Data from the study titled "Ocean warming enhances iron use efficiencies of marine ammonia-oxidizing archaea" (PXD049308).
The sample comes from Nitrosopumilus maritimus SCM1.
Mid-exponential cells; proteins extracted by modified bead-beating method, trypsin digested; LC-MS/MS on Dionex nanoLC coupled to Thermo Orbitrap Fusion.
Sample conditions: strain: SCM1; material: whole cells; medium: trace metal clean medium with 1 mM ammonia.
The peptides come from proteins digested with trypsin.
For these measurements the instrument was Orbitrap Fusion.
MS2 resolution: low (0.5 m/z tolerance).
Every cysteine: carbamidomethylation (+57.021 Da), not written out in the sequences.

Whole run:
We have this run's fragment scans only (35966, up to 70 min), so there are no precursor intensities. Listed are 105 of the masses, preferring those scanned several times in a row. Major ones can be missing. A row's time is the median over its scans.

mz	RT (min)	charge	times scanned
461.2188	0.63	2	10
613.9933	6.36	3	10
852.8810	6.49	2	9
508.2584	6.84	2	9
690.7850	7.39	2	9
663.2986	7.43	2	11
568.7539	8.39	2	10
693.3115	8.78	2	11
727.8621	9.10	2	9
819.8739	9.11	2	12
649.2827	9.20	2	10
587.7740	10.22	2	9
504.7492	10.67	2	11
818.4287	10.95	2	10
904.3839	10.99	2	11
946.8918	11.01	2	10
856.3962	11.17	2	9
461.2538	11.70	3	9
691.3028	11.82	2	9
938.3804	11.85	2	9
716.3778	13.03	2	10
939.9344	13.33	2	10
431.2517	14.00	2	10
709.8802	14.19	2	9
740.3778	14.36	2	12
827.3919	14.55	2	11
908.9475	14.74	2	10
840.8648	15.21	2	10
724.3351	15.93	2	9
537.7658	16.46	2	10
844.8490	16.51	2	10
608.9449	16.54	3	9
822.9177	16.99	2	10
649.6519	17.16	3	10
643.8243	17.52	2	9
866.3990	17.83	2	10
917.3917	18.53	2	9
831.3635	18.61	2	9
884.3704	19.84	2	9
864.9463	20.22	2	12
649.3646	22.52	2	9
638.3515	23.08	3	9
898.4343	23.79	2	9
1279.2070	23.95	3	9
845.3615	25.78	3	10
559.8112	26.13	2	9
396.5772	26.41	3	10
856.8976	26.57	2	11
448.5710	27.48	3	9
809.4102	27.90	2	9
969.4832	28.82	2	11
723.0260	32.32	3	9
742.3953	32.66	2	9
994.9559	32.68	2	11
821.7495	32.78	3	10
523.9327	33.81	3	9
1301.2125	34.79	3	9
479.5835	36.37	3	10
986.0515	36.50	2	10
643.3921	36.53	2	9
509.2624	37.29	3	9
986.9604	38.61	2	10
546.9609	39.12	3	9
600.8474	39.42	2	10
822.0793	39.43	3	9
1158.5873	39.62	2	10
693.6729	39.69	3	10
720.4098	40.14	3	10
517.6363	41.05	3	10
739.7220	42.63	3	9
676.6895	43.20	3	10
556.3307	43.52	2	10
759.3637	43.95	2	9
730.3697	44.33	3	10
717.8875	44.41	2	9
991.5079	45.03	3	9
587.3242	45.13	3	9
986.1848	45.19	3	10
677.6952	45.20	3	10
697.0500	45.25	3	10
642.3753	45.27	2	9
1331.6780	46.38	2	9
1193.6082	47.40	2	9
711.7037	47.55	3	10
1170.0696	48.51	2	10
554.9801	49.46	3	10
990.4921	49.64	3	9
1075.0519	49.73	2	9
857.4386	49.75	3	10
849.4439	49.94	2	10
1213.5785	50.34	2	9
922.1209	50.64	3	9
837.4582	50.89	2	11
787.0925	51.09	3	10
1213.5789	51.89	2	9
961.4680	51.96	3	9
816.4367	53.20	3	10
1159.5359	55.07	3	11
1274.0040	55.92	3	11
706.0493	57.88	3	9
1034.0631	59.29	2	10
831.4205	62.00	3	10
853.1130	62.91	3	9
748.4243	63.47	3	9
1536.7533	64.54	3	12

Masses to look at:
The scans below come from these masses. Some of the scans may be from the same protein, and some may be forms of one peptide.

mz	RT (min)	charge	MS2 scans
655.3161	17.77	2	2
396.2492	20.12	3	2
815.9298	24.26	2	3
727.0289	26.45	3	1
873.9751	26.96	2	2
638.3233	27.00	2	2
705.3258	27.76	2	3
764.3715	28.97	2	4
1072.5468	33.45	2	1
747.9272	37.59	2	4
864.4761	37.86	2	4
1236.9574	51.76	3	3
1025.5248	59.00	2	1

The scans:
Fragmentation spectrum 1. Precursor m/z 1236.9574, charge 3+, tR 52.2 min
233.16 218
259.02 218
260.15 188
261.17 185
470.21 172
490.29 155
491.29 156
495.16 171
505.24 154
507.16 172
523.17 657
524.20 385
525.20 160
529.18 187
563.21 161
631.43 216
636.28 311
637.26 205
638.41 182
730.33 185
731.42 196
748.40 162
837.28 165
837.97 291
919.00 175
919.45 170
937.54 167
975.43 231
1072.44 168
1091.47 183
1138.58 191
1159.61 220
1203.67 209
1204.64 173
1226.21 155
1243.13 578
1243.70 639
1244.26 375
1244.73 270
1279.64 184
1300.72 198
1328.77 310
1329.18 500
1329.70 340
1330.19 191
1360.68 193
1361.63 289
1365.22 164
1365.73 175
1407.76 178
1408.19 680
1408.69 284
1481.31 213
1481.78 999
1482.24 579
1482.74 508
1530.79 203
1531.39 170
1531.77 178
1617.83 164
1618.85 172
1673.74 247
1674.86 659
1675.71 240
Possible identities:
1) LFETGTVFSAGNPISETINLSGISAHQDANFTEIK (0.90)
Source protein: phenylalanine--tRNA ligase (Nmar_1488, A9A4T0)
Peaks accounted for: y4 490.29 | y8 937.54 | y12 1360.68 | y14 1530.79 | y15 1617.83 | y23++ 1243.13 | y25++ 1328.77 | y27++ 1408.19 | y28++ 1481.31 | b4 491.29 | b7 748.40 | y8-H2O 919.45 | b6-H2O 631.43 | a2 233.16 | b7-H2O or y20+++ 730.33 | y15 13C 1618.85

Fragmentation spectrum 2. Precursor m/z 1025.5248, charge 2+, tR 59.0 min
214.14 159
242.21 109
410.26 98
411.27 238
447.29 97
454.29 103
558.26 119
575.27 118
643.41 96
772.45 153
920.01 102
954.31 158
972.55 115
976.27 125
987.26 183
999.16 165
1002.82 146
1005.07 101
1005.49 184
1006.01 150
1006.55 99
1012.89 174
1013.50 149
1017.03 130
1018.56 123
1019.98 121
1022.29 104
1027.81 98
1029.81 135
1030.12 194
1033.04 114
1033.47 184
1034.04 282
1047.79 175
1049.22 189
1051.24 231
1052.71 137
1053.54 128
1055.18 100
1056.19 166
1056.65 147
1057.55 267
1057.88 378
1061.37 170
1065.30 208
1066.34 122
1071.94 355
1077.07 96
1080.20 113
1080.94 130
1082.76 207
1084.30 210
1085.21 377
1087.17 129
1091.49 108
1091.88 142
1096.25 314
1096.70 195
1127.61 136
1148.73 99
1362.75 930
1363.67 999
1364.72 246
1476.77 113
Possible identities:
1) QIADFLPFLGLDIESEDK (0.60)
Source protein: phenylalanine--tRNA ligase (Nmar_1488, A9A4T0), if the peptide is right
Peaks accounted for: y9 1005.49 | y12 1362.75 | b2 242.21 | b5 575.27 | b4-H2O 410.26 | b4-NH3 411.27 | b5-NH3 558.26 | a2 214.14

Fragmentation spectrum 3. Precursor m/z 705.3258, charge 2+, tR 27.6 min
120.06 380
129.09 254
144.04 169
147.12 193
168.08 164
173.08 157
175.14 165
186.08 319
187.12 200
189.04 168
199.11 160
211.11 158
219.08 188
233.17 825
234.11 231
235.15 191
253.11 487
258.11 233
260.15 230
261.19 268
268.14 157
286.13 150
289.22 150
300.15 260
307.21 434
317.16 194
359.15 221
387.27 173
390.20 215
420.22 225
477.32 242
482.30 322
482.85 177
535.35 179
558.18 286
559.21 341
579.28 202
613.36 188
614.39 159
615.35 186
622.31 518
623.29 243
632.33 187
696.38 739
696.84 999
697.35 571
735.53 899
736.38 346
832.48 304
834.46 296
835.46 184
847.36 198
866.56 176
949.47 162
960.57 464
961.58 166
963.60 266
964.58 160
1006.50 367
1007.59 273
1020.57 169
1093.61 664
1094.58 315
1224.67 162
Possible identities:
1) QGMSGDVLSDLCK (0.99)
Source protein: Thrombospondin (Nmar_1325, A9A2I2)
Peaks accounted for: y1 147.12 | y2 307.21 | y3 420.22 | y4 535.35 | y5 622.31 | y6 735.53 | y7 834.46 | y8 949.47 | y9 1006.50 | y10 1093.61 | y11 1224.67 | b2 186.08 | b3 317.16 | y1-H2O 129.09 | b2-H2O 168.08 | b3-NH3 300.15 | b6-H2O 558.18 | b6-NH3 559.21 | a3 or y2-H2O 289.22 | parent-H2O++ 696.38 | y5 13C 623.29 | y6 13C 736.38 | y7 13C 835.46 | y9 13C 1007.59 | y10 13C 1094.58

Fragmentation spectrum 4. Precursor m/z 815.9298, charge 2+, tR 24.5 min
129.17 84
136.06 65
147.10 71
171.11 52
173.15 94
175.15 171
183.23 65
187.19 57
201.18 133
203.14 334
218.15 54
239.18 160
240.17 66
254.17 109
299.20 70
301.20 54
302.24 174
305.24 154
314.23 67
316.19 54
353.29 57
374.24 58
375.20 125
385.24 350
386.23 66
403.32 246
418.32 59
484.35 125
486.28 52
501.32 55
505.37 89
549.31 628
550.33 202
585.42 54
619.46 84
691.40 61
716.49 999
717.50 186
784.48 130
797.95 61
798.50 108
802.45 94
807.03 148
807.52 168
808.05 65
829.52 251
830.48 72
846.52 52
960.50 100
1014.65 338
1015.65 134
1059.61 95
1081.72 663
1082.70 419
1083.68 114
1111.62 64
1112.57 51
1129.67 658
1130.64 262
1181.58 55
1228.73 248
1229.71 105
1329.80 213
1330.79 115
Possible identities:
1) MAVTVDGQIPNSISAK (0.99)
Source protein: Thrombospondin (Nmar_1325, A9A2I2)
Peaks accounted for: y1 147.10 | y2 218.15 | y3 305.24 | y4 418.32 | y5 505.37 | y6 619.46 | y7 716.49 | y8 829.52 | y10 1014.65 | y11 1129.67 | y12 1228.73 | y13 1329.80 | b2 203.14 | b3 302.24 | b4 403.32 | b8 802.45 | y1-H2O 129.17 | y2-NH3 201.18 | y11-H2O 1111.62 | b4-H2O 385.24 | b5-H2O 484.35 | b8-H2O 784.48 | a2 175.15 | a4 375.20 | parent-H2O++ 807.03 | y7 13C 717.50 | y8 13C 830.48 | y10 13C 1015.65 | y11 13C 1130.64 | y12 13C 1229.71 | y13 13C 1330.79

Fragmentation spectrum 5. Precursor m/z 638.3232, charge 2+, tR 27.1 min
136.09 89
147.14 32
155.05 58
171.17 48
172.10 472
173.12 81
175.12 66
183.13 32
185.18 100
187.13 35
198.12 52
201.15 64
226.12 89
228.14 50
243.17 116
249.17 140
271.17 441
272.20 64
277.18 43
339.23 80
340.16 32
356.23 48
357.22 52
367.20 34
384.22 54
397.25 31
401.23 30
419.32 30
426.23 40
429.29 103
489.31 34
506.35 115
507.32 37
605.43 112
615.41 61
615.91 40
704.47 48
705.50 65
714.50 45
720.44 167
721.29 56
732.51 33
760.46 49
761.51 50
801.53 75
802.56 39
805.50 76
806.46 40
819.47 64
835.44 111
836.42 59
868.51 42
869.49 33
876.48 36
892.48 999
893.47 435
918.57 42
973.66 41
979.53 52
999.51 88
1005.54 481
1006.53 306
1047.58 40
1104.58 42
Possible identities:
1) GNVLGDDVSMIR (0.99)
Source protein: Thrombospondin (Nmar_1325, A9A2I2)
Peaks accounted for: y1 175.12 | y3 419.32 | y4 506.35 | y5 605.43 | y6 720.44 | y7 835.44 | y8 892.48 | y9 1005.54 | y10 1104.58 | b2 172.10 | b3 271.17 | b4 384.22 | y3-H2O 401.23 | y4-NH3 489.31 | b2-NH3 155.05 | b4-NH3 367.20 | a3 243.17 | a4 356.23 | y4 13C 507.32 | y6 13C 721.29 | y7 13C 836.42 | y8 13C 893.47 | y9 13C 1006.53

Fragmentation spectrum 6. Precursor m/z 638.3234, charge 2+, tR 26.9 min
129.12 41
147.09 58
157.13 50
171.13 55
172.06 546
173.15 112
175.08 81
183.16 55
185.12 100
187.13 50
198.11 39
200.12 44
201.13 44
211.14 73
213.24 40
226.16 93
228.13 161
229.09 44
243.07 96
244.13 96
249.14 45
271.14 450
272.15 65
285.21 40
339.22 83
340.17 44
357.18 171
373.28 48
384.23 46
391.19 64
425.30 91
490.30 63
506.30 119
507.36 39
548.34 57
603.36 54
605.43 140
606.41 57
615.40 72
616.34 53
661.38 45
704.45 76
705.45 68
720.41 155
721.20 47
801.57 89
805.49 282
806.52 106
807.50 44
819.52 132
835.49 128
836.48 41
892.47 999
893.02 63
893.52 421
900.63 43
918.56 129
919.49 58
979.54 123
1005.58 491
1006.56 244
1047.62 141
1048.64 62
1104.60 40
The same precursor as scan 5 and at about the same time. Recurring here: that scan's y1, y4, y5, y6, y7, y8, y9 and y10.
Possible identities:
1) GNVLGDDVSMIR (0.99)
Source protein: Thrombospondin (Nmar_1325, A9A2I2)
Peaks accounted for: y1 175.08 | y4 506.30 | y5 605.43 | y6 720.41 | y7 835.49 | y8 892.47 | y9 1005.58 | y10 1104.60 | b2 172.06 | b3 271.14 | b4 384.23 | y1-H2O 157.13 | a3 243.07 | y4 13C 507.36 | y5 13C 606.41 | y7 13C 836.48 | y9 13C 1006.56

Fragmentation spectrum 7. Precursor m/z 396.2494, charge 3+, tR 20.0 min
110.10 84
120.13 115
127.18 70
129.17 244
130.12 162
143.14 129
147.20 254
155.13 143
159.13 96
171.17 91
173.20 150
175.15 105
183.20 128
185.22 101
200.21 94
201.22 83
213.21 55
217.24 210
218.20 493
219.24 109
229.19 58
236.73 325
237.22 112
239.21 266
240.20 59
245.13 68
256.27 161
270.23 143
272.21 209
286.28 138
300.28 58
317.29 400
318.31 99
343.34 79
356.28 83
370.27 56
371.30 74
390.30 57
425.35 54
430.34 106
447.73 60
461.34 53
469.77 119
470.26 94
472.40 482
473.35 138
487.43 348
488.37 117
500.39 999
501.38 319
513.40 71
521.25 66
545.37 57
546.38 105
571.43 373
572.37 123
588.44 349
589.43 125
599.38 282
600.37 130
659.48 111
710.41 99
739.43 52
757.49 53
Possible identities:
1) VRPFVTGIVAK (0.99)
Source protein: phenylalanine--tRNA ligase (Nmar_1488, A9A4T0)
Peaks accounted for: y1 147.20 | y2 218.20 | y3 317.29 | y4 430.34 | y5 487.43 | y6 588.44 | b2 256.27 | b4 500.39 | b5 599.38 | b7 757.49 | y2-H2O 200.21 | b2-NH3 239.21 | b7-H2O 739.43 | b7-H2O++ 370.27 | a4 472.40 | imm. F 120.13 | y5 13C 488.37 | b4 13C 501.38 | y6 13C 589.43 | b5 13C 600.37

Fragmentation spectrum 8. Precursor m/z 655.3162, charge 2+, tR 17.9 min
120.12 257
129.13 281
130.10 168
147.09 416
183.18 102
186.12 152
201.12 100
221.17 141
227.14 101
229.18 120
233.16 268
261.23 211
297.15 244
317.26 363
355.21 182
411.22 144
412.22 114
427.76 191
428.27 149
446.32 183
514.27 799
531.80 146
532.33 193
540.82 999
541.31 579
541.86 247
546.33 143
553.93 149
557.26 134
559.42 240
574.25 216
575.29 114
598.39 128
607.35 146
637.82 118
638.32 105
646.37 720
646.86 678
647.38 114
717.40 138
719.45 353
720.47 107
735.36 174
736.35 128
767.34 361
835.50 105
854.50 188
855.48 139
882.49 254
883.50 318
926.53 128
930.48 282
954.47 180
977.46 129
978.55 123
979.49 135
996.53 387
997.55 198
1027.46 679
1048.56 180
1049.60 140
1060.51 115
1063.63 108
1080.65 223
Possible identities:
1) QGQNYCLEGLK (0.99)
Source protein: Thrombospondin (Nmar_1325, A9A2I2)
Peaks accounted for: y1 147.09 | y3 317.26 | y4 446.32 | y5 559.42 | y6 719.45 | y7 882.49 | y8 996.53 | b2 186.12 | b4 428.27 | y1-H2O 129.13 | y8-NH3 979.49 | b3-NH3 297.15 | b4-NH3 411.22 | b5-NH3 574.25 | parent-H2O++ 646.37 | y6 13C 720.47 | y8 13C 997.55

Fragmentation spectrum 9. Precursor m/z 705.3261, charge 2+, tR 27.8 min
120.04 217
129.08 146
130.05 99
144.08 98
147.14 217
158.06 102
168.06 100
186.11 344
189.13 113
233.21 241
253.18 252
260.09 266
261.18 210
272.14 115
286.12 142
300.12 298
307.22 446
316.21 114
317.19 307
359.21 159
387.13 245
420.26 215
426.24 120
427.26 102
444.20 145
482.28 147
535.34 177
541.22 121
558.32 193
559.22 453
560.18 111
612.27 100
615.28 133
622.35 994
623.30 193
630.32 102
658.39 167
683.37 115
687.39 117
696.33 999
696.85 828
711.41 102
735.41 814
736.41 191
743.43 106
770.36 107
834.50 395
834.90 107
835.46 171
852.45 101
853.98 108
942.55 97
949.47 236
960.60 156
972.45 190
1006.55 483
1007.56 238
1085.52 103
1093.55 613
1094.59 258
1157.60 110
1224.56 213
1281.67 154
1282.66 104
The same precursor as scan 3 and at about the same time. The peaks in common include scan 3's y4, y5, y6, y7, y8, y9, y10 and y11.
Possible identities:
1) QGMSGDVLSDLCK (0.99)
Source protein: Thrombospondin (Nmar_1325, A9A2I2)
Peaks accounted for: y1 147.14 | y2 307.22 | y3 420.26 | y4 535.34 | y5 622.35 | y6 735.41 | y7 834.50 | y8 949.47 | y9 1006.55 | y10 1093.55 | y11 1224.56 | y12 1281.67 | b2 186.11 | b3 317.19 | y1-H2O 129.08 | b2-H2O 168.06 | b3-NH3 300.12 | b4-NH3 387.13 | b5-NH3 444.20 | b6-H2O 558.32 | b6-NH3 559.22 | b8-H2O 770.36 | b10-H2O 972.45 | b11-H2O 1085.52 | a2 158.06 | parent-H2O++ 696.33 | b6-NH3 13C 560.18 | y5 13C 623.30 | y6 13C 736.41 | y9 13C 1007.56 | y10 13C 1094.59 | y12 13C 1282.66

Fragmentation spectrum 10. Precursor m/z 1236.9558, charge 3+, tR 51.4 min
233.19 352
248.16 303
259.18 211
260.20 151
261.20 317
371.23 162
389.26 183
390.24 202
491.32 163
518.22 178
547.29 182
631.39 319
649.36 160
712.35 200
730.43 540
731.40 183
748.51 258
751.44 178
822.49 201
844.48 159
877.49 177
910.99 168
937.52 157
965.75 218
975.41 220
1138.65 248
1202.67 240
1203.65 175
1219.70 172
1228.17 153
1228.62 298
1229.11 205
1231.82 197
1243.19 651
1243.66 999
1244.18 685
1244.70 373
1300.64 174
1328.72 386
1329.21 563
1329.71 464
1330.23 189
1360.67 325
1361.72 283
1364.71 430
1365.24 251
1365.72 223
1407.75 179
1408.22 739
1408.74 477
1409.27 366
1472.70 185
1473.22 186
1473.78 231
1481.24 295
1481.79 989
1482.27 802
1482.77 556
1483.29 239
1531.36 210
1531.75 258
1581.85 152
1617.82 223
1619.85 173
Same precursor as scan 1. The peaks in common include scan 1's b7, y8, y12, y15, y23++, y25++, y27++ and y28++.
Possible identities:
1) LFETGTVFSAGNPISETINLSGISAHQDANFTEIK (0.99)
Source protein: phenylalanine--tRNA ligase (Nmar_1488, A9A4T0)
Peaks accounted for: y3 389.26 | y6 751.44 | y7 822.49 | y8 937.52 | y10 1202.67 | y12 1360.67 | y13 1473.78 | y15 1617.82 | y23++ 1243.19 | y24++ 1300.64 | y25++ 1328.72 | y27++ 1407.75 | y28++ 1481.24 | b2 261.20 | b3 390.24 | b4 491.32 | b6 649.36 | b7 748.51 | y3-H2O 371.23 | b6-H2O 631.39 | b8-H2O 877.49 | a2 233.19 | y20+++ or b7-H2O 730.43 | y10 13C 1203.65 | y12 13C 1361.72

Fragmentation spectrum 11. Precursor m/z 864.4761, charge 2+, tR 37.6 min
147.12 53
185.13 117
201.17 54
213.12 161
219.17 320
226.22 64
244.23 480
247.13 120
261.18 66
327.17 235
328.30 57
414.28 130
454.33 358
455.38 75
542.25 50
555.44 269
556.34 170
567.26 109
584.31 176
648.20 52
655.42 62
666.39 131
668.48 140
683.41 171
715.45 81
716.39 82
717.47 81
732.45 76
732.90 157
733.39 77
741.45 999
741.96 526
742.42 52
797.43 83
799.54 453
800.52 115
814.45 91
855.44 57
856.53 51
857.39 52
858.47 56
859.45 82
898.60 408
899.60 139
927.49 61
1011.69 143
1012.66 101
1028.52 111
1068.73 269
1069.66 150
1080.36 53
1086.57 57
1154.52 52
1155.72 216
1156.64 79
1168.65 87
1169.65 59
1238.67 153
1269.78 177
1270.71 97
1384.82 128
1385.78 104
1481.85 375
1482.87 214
Possible identities:
1) FVPDNSGLVMITPLPK (0.99)
Source protein: Thrombospondin (Nmar_1325, A9A2I2)
Peaks accounted for: y1 147.12 | y2 244.23 | y4 454.33 | y5 555.44 | y6 668.48 | y7 799.54 | y8 898.60 | y9 1011.69 | y10 1068.73 | y11 1155.72 | y12 1269.78 | y13 1384.82 | y14 1481.85 | y14++ 741.45 | b2 247.13 | y2-H2O 226.22 | y14-H2O++ 732.45 | a2 219.17 | parent-H2O++ 855.44 | y4 13C 455.38 | y7 13C 800.52 | y8 13C 899.60 | y9 13C 1012.66 | y10 13C 1069.66 | y12 13C 1270.71 | y13 13C 1385.78 | y14 13C 1482.87

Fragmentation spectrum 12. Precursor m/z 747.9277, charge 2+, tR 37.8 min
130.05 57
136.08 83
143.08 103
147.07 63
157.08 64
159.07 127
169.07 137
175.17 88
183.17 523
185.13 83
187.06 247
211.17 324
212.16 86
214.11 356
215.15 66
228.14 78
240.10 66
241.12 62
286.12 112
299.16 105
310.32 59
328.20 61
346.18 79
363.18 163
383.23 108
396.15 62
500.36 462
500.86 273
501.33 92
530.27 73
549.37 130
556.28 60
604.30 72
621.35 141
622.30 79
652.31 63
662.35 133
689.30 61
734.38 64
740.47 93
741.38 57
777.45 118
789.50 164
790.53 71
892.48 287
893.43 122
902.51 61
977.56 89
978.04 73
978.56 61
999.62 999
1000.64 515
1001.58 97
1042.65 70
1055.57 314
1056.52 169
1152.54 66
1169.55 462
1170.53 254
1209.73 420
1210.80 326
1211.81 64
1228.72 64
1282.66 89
Possible identities:
1) DAVPIPISEELAIK (0.99)
Source protein: Thrombospondin (Nmar_1325, A9A2I2)
Peaks accounted for: y1 147.07 | y7 789.50 | y8 902.51 | y9 999.62 | y9++ 500.36 | y11 1209.73 | b2 187.06 | b3 286.12 | b4 383.23 | y1-NH3 130.05 | y5-NH3 556.28 | b2-H2O 169.07 | a2 159.07 | y7 13C 790.53 | y9 13C 1000.64 | y11 13C 1210.80

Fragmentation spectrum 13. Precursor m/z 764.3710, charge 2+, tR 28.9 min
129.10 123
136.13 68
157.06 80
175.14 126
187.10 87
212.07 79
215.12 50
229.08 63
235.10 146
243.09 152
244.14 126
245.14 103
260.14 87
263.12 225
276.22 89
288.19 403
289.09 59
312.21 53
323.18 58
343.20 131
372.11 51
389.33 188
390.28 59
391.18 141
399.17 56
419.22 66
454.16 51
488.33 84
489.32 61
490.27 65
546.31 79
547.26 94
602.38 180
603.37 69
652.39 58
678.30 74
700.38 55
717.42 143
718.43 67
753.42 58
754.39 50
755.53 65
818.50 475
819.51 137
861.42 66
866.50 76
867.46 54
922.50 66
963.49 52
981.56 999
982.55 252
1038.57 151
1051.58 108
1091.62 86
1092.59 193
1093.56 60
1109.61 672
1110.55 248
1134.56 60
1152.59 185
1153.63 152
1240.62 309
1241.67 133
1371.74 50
Possible identities:
1) GVMMQYTDNVLTR (0.99)
Source protein: Thrombospondin (Nmar_1325, A9A2I2)
Peaks accounted for: y1 175.14 | y2 276.22 | y3 389.33 | y4 488.33 | y5 602.38 | y6 717.42 | y7 818.50 | y8 981.56 | y9 1109.61 | y10 1240.62 | y11 1371.74 | b2 157.06 | b3 288.19 | b4 419.22 | b5 547.26 | y6-NH3 700.38 | y8-H2O 963.49 | y9-H2O 1091.62 | y9-NH3 1092.59 | y9-H2O++ 546.31 | a2 129.10 | a3 260.14 | a4 391.18 | parent-H2O++ 755.53 | imm. Y 136.13 | y3 13C 390.28 | y5 13C 603.37 | y6 13C 718.43 | y7 13C 819.51 | y8 13C 982.55 | y9-NH3 13C 1093.56 | y9 13C 1110.55 | y10 13C 1241.67

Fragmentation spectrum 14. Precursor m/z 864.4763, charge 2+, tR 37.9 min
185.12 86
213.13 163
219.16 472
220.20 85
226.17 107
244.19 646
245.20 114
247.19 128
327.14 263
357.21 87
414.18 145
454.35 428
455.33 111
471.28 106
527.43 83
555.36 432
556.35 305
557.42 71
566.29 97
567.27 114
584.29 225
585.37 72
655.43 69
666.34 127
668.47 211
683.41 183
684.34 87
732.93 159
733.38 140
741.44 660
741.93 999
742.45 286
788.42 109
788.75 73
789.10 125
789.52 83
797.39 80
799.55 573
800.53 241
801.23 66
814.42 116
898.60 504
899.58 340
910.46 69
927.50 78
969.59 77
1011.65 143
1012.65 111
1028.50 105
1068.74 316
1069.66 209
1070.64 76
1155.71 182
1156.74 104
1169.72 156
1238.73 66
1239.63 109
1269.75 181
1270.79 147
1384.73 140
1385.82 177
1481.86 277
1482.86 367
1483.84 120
Same precursor as scan 11 and at about the same time. Shared peaks include scan 11's y8, y9, y10, y11, y12, y13, y14 and y14++.
Possible identities:
1) FVPDNSGLVMITPLPK (0.99)
Source protein: Thrombospondin (Nmar_1325, A9A2I2)
Peaks accounted for: y2 244.19 | y3 357.21 | y4 454.35 | y5 555.36 | y6 668.47 | y7 799.55 | y8 898.60 | y9 1011.65 | y10 1068.74 | y11 1155.71 | y12 1269.75 | y13 1384.73 | y14 1481.86 | y14++ 741.44 | b2 247.19 | y2-H2O 226.17 | a2 219.16 | y4 13C 455.33 | y7 13C 800.53 | y8 13C 899.58 | y9 13C 1012.65 | y10 13C 1069.66 | y11 13C 1156.74 | y12 13C 1270.79

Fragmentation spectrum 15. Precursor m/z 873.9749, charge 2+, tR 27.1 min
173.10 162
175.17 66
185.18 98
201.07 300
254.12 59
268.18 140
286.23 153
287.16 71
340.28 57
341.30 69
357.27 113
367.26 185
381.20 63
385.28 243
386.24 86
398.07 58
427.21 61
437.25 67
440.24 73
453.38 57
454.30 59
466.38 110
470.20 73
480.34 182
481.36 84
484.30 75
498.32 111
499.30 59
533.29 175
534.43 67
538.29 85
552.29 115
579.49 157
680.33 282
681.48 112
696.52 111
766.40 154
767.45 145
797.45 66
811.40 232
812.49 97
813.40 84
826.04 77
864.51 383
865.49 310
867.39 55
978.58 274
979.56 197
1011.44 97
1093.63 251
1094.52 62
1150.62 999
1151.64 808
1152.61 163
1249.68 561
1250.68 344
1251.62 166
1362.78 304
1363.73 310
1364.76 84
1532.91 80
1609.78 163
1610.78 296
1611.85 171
Possible identities:
1) TGLIEKNIYNETPVR (0.60)
Source protein: Transcriptional regulator, HxlR family (Nmar_1661, A9A1P2), if the peptide is right
Peaks accounted for: y1 175.17 | y11 1362.78 | b4 385.28 | y4-H2O 454.30 | b3-H2O 254.12 | b4-H2O 367.26 | a4 357.27 | parent-H2O++ 864.51 | b4 13C 386.24 | y11 13C 1363.73

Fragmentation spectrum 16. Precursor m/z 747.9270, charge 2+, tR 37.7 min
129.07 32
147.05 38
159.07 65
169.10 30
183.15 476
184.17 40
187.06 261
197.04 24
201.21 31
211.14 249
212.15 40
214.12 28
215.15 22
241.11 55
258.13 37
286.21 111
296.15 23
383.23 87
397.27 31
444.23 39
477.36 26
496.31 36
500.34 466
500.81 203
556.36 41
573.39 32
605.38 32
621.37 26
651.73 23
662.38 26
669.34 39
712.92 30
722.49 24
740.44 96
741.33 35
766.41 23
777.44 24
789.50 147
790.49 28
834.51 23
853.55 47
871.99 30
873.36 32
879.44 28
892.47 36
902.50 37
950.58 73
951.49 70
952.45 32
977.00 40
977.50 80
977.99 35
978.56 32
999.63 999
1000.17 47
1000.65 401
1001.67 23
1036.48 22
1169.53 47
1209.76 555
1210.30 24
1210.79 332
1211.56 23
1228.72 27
The same precursor as scan 12 and at about the same time. Shared peaks include that scan's b3, b4, y1, y7, y8, y9, y9++ and y11.
Possible identities:
1) DAVPIPISEELAIK (0.99)
Source protein: Thrombospondin (Nmar_1325, A9A2I2)
Peaks accounted for: y1 147.05 | y4 444.23 | y5 573.39 | y7 789.50 | y8 902.50 | y9 999.63 | y9++ 500.34 | y11 1209.76 | y11++ 605.38 | b2 187.06 | b3 286.21 | b4 383.23 | b5 496.31 | y1-H2O 129.07 | y5-NH3 556.36 | b2-H2O 169.10 | a2 159.07 | a3 258.13 | y7 13C 790.49

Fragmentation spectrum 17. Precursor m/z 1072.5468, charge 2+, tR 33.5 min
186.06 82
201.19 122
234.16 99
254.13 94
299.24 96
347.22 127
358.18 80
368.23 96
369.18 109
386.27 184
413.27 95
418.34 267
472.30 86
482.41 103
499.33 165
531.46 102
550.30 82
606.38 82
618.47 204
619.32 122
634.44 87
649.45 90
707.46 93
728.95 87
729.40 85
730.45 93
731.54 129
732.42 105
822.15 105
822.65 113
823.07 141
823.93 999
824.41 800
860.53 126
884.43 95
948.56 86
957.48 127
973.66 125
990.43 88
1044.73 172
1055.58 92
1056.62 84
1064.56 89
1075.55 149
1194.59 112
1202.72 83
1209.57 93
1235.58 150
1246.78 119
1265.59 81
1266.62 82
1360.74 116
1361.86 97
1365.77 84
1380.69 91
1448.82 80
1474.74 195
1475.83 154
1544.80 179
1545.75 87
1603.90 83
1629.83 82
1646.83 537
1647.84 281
Possible identities:
1) VAQNQENNSDALELSIALSK (0.99)
Source protein: Thrombospondin (Nmar_1325, A9A2I2)
Peaks accounted for: y2 234.16 | y3 347.22 | y4 418.34 | y5 531.46 | y6 618.47 | y7 731.54 | y8 860.53 | y9 973.66 | y10 1044.73 | y12 1246.78 | y13 1360.74 | y14 1474.74 | y15 1603.90 | b3 299.24 | b4 413.27 | b12-H2O 1266.62 | a9 957.48 | y13 13C 1361.86 | y14 13C 1475.83

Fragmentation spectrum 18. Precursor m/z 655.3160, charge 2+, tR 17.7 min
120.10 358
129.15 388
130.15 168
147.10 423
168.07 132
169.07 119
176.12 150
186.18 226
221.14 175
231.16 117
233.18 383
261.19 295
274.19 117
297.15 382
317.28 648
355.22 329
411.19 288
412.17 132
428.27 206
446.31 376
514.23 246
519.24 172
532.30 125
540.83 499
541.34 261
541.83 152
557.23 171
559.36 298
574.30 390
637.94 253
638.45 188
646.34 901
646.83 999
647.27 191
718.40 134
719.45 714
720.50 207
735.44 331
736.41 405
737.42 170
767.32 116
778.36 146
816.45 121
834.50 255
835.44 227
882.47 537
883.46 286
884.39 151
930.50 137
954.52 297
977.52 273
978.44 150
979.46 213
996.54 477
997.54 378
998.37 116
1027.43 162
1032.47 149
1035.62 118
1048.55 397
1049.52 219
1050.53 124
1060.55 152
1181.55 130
The same precursor as scan 8 and at about the same time. Recurring here: scan 8's b4, y1, y3, y4, y5, y6, y7 and y8.
Possible identities:
1) QGQNYCLEGLK (0.99)
Source protein: Thrombospondin (Nmar_1325, A9A2I2)
Peaks accounted for: y1 147.10 | y3 317.28 | y4 446.31 | y5 559.36 | y6 719.45 | y7 882.47 | y8 996.54 | y10 1181.55 | b2 186.18 | b4 428.27 | y1-H2O 129.15 | y5-H2O 541.34 | y8-NH3 979.46 | b2-H2O 168.07 | b3-NH3 297.15 | b4-NH3 411.19 | b5-NH3 574.30 | b9-H2O 1032.47 | parent-H2O++ 646.34 | y6 13C 720.50 | y7 13C 883.46 | y8 13C 997.54

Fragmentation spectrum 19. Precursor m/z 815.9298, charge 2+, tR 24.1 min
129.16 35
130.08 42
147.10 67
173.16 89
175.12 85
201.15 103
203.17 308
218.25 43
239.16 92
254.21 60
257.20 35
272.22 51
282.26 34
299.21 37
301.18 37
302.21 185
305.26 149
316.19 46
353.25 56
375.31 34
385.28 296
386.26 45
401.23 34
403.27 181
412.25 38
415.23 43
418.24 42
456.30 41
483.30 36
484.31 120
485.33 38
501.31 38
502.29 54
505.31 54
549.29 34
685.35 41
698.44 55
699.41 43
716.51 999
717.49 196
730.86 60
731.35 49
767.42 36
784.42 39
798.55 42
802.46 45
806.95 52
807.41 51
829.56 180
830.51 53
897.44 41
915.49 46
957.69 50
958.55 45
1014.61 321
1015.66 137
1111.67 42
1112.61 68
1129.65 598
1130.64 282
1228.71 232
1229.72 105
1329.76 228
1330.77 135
The same precursor as scan 4 and at about the same time. Recurring here: that scan's y4, y5, y7, y8, y10, y11, y12 and y13.
Possible identities:
1) MAVTVDGQIPNSISAK (0.99)
Source protein: Thrombospondin (Nmar_1325, A9A2I2)
Peaks accounted for: y1 147.10 | y2 218.25 | y3 305.26 | y4 418.24 | y5 505.31 | y7 716.51 | y8 829.56 | y9 957.69 | y10 1014.61 | y11 1129.65 | y12 1228.71 | y13 1329.76 | b2 203.17 | b3 302.21 | b4 403.27 | b5 502.29 | b8 802.46 | b9 915.49 | y1-H2O 129.16 | y1-NH3 130.08 | y2-NH3 201.15 | y4-NH3 401.23 | y7-H2O 698.44 | y11-H2O 1111.67 | y11-NH3 1112.61 | b4-H2O 385.28 | b5-H2O 484.31 | b8-H2O 784.42 | b9-H2O 897.44 | a2 175.12 | a4 375.31 | parent-H2O++ 806.95 | y7 13C 717.49 | y8 13C 830.51 | y10 13C 1015.66 | y11 13C 1130.64 | y12 13C 1229.72 | y13 13C 1330.77

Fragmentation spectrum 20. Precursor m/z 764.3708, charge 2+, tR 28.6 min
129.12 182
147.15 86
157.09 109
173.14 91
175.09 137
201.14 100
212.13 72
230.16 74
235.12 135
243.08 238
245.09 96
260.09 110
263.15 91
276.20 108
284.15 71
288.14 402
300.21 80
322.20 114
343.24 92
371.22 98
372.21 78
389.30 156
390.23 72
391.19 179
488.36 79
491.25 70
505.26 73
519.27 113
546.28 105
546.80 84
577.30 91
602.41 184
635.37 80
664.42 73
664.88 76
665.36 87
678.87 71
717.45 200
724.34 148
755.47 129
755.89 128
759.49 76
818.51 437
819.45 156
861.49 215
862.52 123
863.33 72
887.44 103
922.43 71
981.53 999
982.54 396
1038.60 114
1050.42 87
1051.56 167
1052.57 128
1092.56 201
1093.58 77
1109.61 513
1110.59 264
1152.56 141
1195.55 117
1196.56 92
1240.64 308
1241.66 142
The same precursor as scan 13 and at about the same time. Recurring here: that scan's y3, y4, y5, y6, y7, y8, y9 and y10.
Possible identities:
1) GVMMQYTDNVLTR (0.99)
Source protein: Thrombospondin (Nmar_1325, A9A2I2)
Peaks accounted for: y1 175.09 | y2 276.20 | y3 389.30 | y4 488.36 | y5 602.41 | y6 717.45 | y7 818.51 | y8 981.53 | y8++ 491.25 | y9 1109.61 | y10 1240.64 | b2 157.09 | b3 288.14 | y3-H2O 371.22 | y9-NH3 1092.56 | a2 129.12 | a3 260.09 | a4 391.19 | a5 519.27 | parent-H2O++ 755.47 | y7 13C 819.45 | y8 13C 982.54 | y9-NH3 13C 1093.58 | y9 13C 1110.59 | y10 13C 1241.66

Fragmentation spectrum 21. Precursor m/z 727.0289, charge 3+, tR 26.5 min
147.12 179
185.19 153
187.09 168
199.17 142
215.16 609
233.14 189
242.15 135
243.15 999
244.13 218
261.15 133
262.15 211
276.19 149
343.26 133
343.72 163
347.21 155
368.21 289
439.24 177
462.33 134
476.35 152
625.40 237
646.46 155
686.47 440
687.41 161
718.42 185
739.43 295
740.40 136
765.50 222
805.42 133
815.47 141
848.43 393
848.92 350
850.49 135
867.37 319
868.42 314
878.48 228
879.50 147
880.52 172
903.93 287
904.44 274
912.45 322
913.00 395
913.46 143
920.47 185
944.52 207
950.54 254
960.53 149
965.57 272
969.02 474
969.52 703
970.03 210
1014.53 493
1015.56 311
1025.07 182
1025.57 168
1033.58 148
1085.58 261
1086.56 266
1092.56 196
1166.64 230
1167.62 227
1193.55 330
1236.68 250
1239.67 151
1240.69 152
Possible identities:
1) LEIQDSEKYEEEPLTLDK (0.99)
Source protein: Thrombospondin (Nmar_1325, A9A2I2)
Peaks accounted for: y1 147.12 | y2 262.15 | y4 476.35 | y6 686.47 | y8 944.52 | y10 1236.68 | y14++ 848.43 | y15++ 912.45 | y16++ 969.02 | y17++ 1033.58 | b2 243.15 | b16-H2O++ 950.54 | a2 215.16 | y6++ or b6++ 343.72 | y7 or b7 815.47 | y6 13C 687.41

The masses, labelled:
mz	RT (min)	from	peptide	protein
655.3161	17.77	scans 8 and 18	QGQNYCLEGLK	Thrombospondin (A9A2I2)
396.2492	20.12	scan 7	VRPFVTGIVAK	phenylalanine--tRNA ligase (A9A4T0)
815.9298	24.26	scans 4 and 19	MAVTVDGQIPNSISAK	Thrombospondin (A9A2I2)
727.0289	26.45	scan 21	LEIQDSEKYEEEPLTLDK	Thrombospondin (A9A2I2)
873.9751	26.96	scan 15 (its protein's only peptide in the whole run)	TGLIEKNIYNETPVR (uncertain)	Transcriptional regulator, HxlR family (A9A1P2), if the peptide is right (rests on one peptide)
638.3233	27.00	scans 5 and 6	GNVLGDDVSMIR	Thrombospondin (A9A2I2)
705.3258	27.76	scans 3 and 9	QGMSGDVLSDLCK	Thrombospondin (A9A2I2)
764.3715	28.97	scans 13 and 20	GVMMQYTDNVLTR	Thrombospondin (A9A2I2)
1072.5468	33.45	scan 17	VAQNQENNSDALELSIALSK	Thrombospondin (A9A2I2)
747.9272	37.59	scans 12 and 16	DAVPIPISEELAIK	Thrombospondin (A9A2I2)
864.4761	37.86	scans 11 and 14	FVPDNSGLVMITPLPK	Thrombospondin (A9A2I2)
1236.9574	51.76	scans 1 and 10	LFETGTVFSAGNPISETINLSGISAHQDANFTEIK	phenylalanine--tRNA ligase (A9A4T0)
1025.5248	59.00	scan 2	QIADFLPFLGLDIESEDK (uncertain)	phenylalanine--tRNA ligase (A9A4T0), if the peptide is right

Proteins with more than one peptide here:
- Scans 1, 7 and 10: 2 peptides of phenylalanine--tRNA ligase (Nmar_1488, A9A4T0). These scans cover residues 95-105 and 438-472 of its 547 residues. Scan 2 may belong here too.
- Scans 3, 4, 5, 6, 8, 9, 11, 12, 13, 14, 16, 17, 18, 19, 20 and 21: 9 peptides of Thrombospondin (Nmar_1325, A9A2I2). These scans cover residues 109-122, 150-169, 286-311, 353-381 and 440-483 of its 483 residues.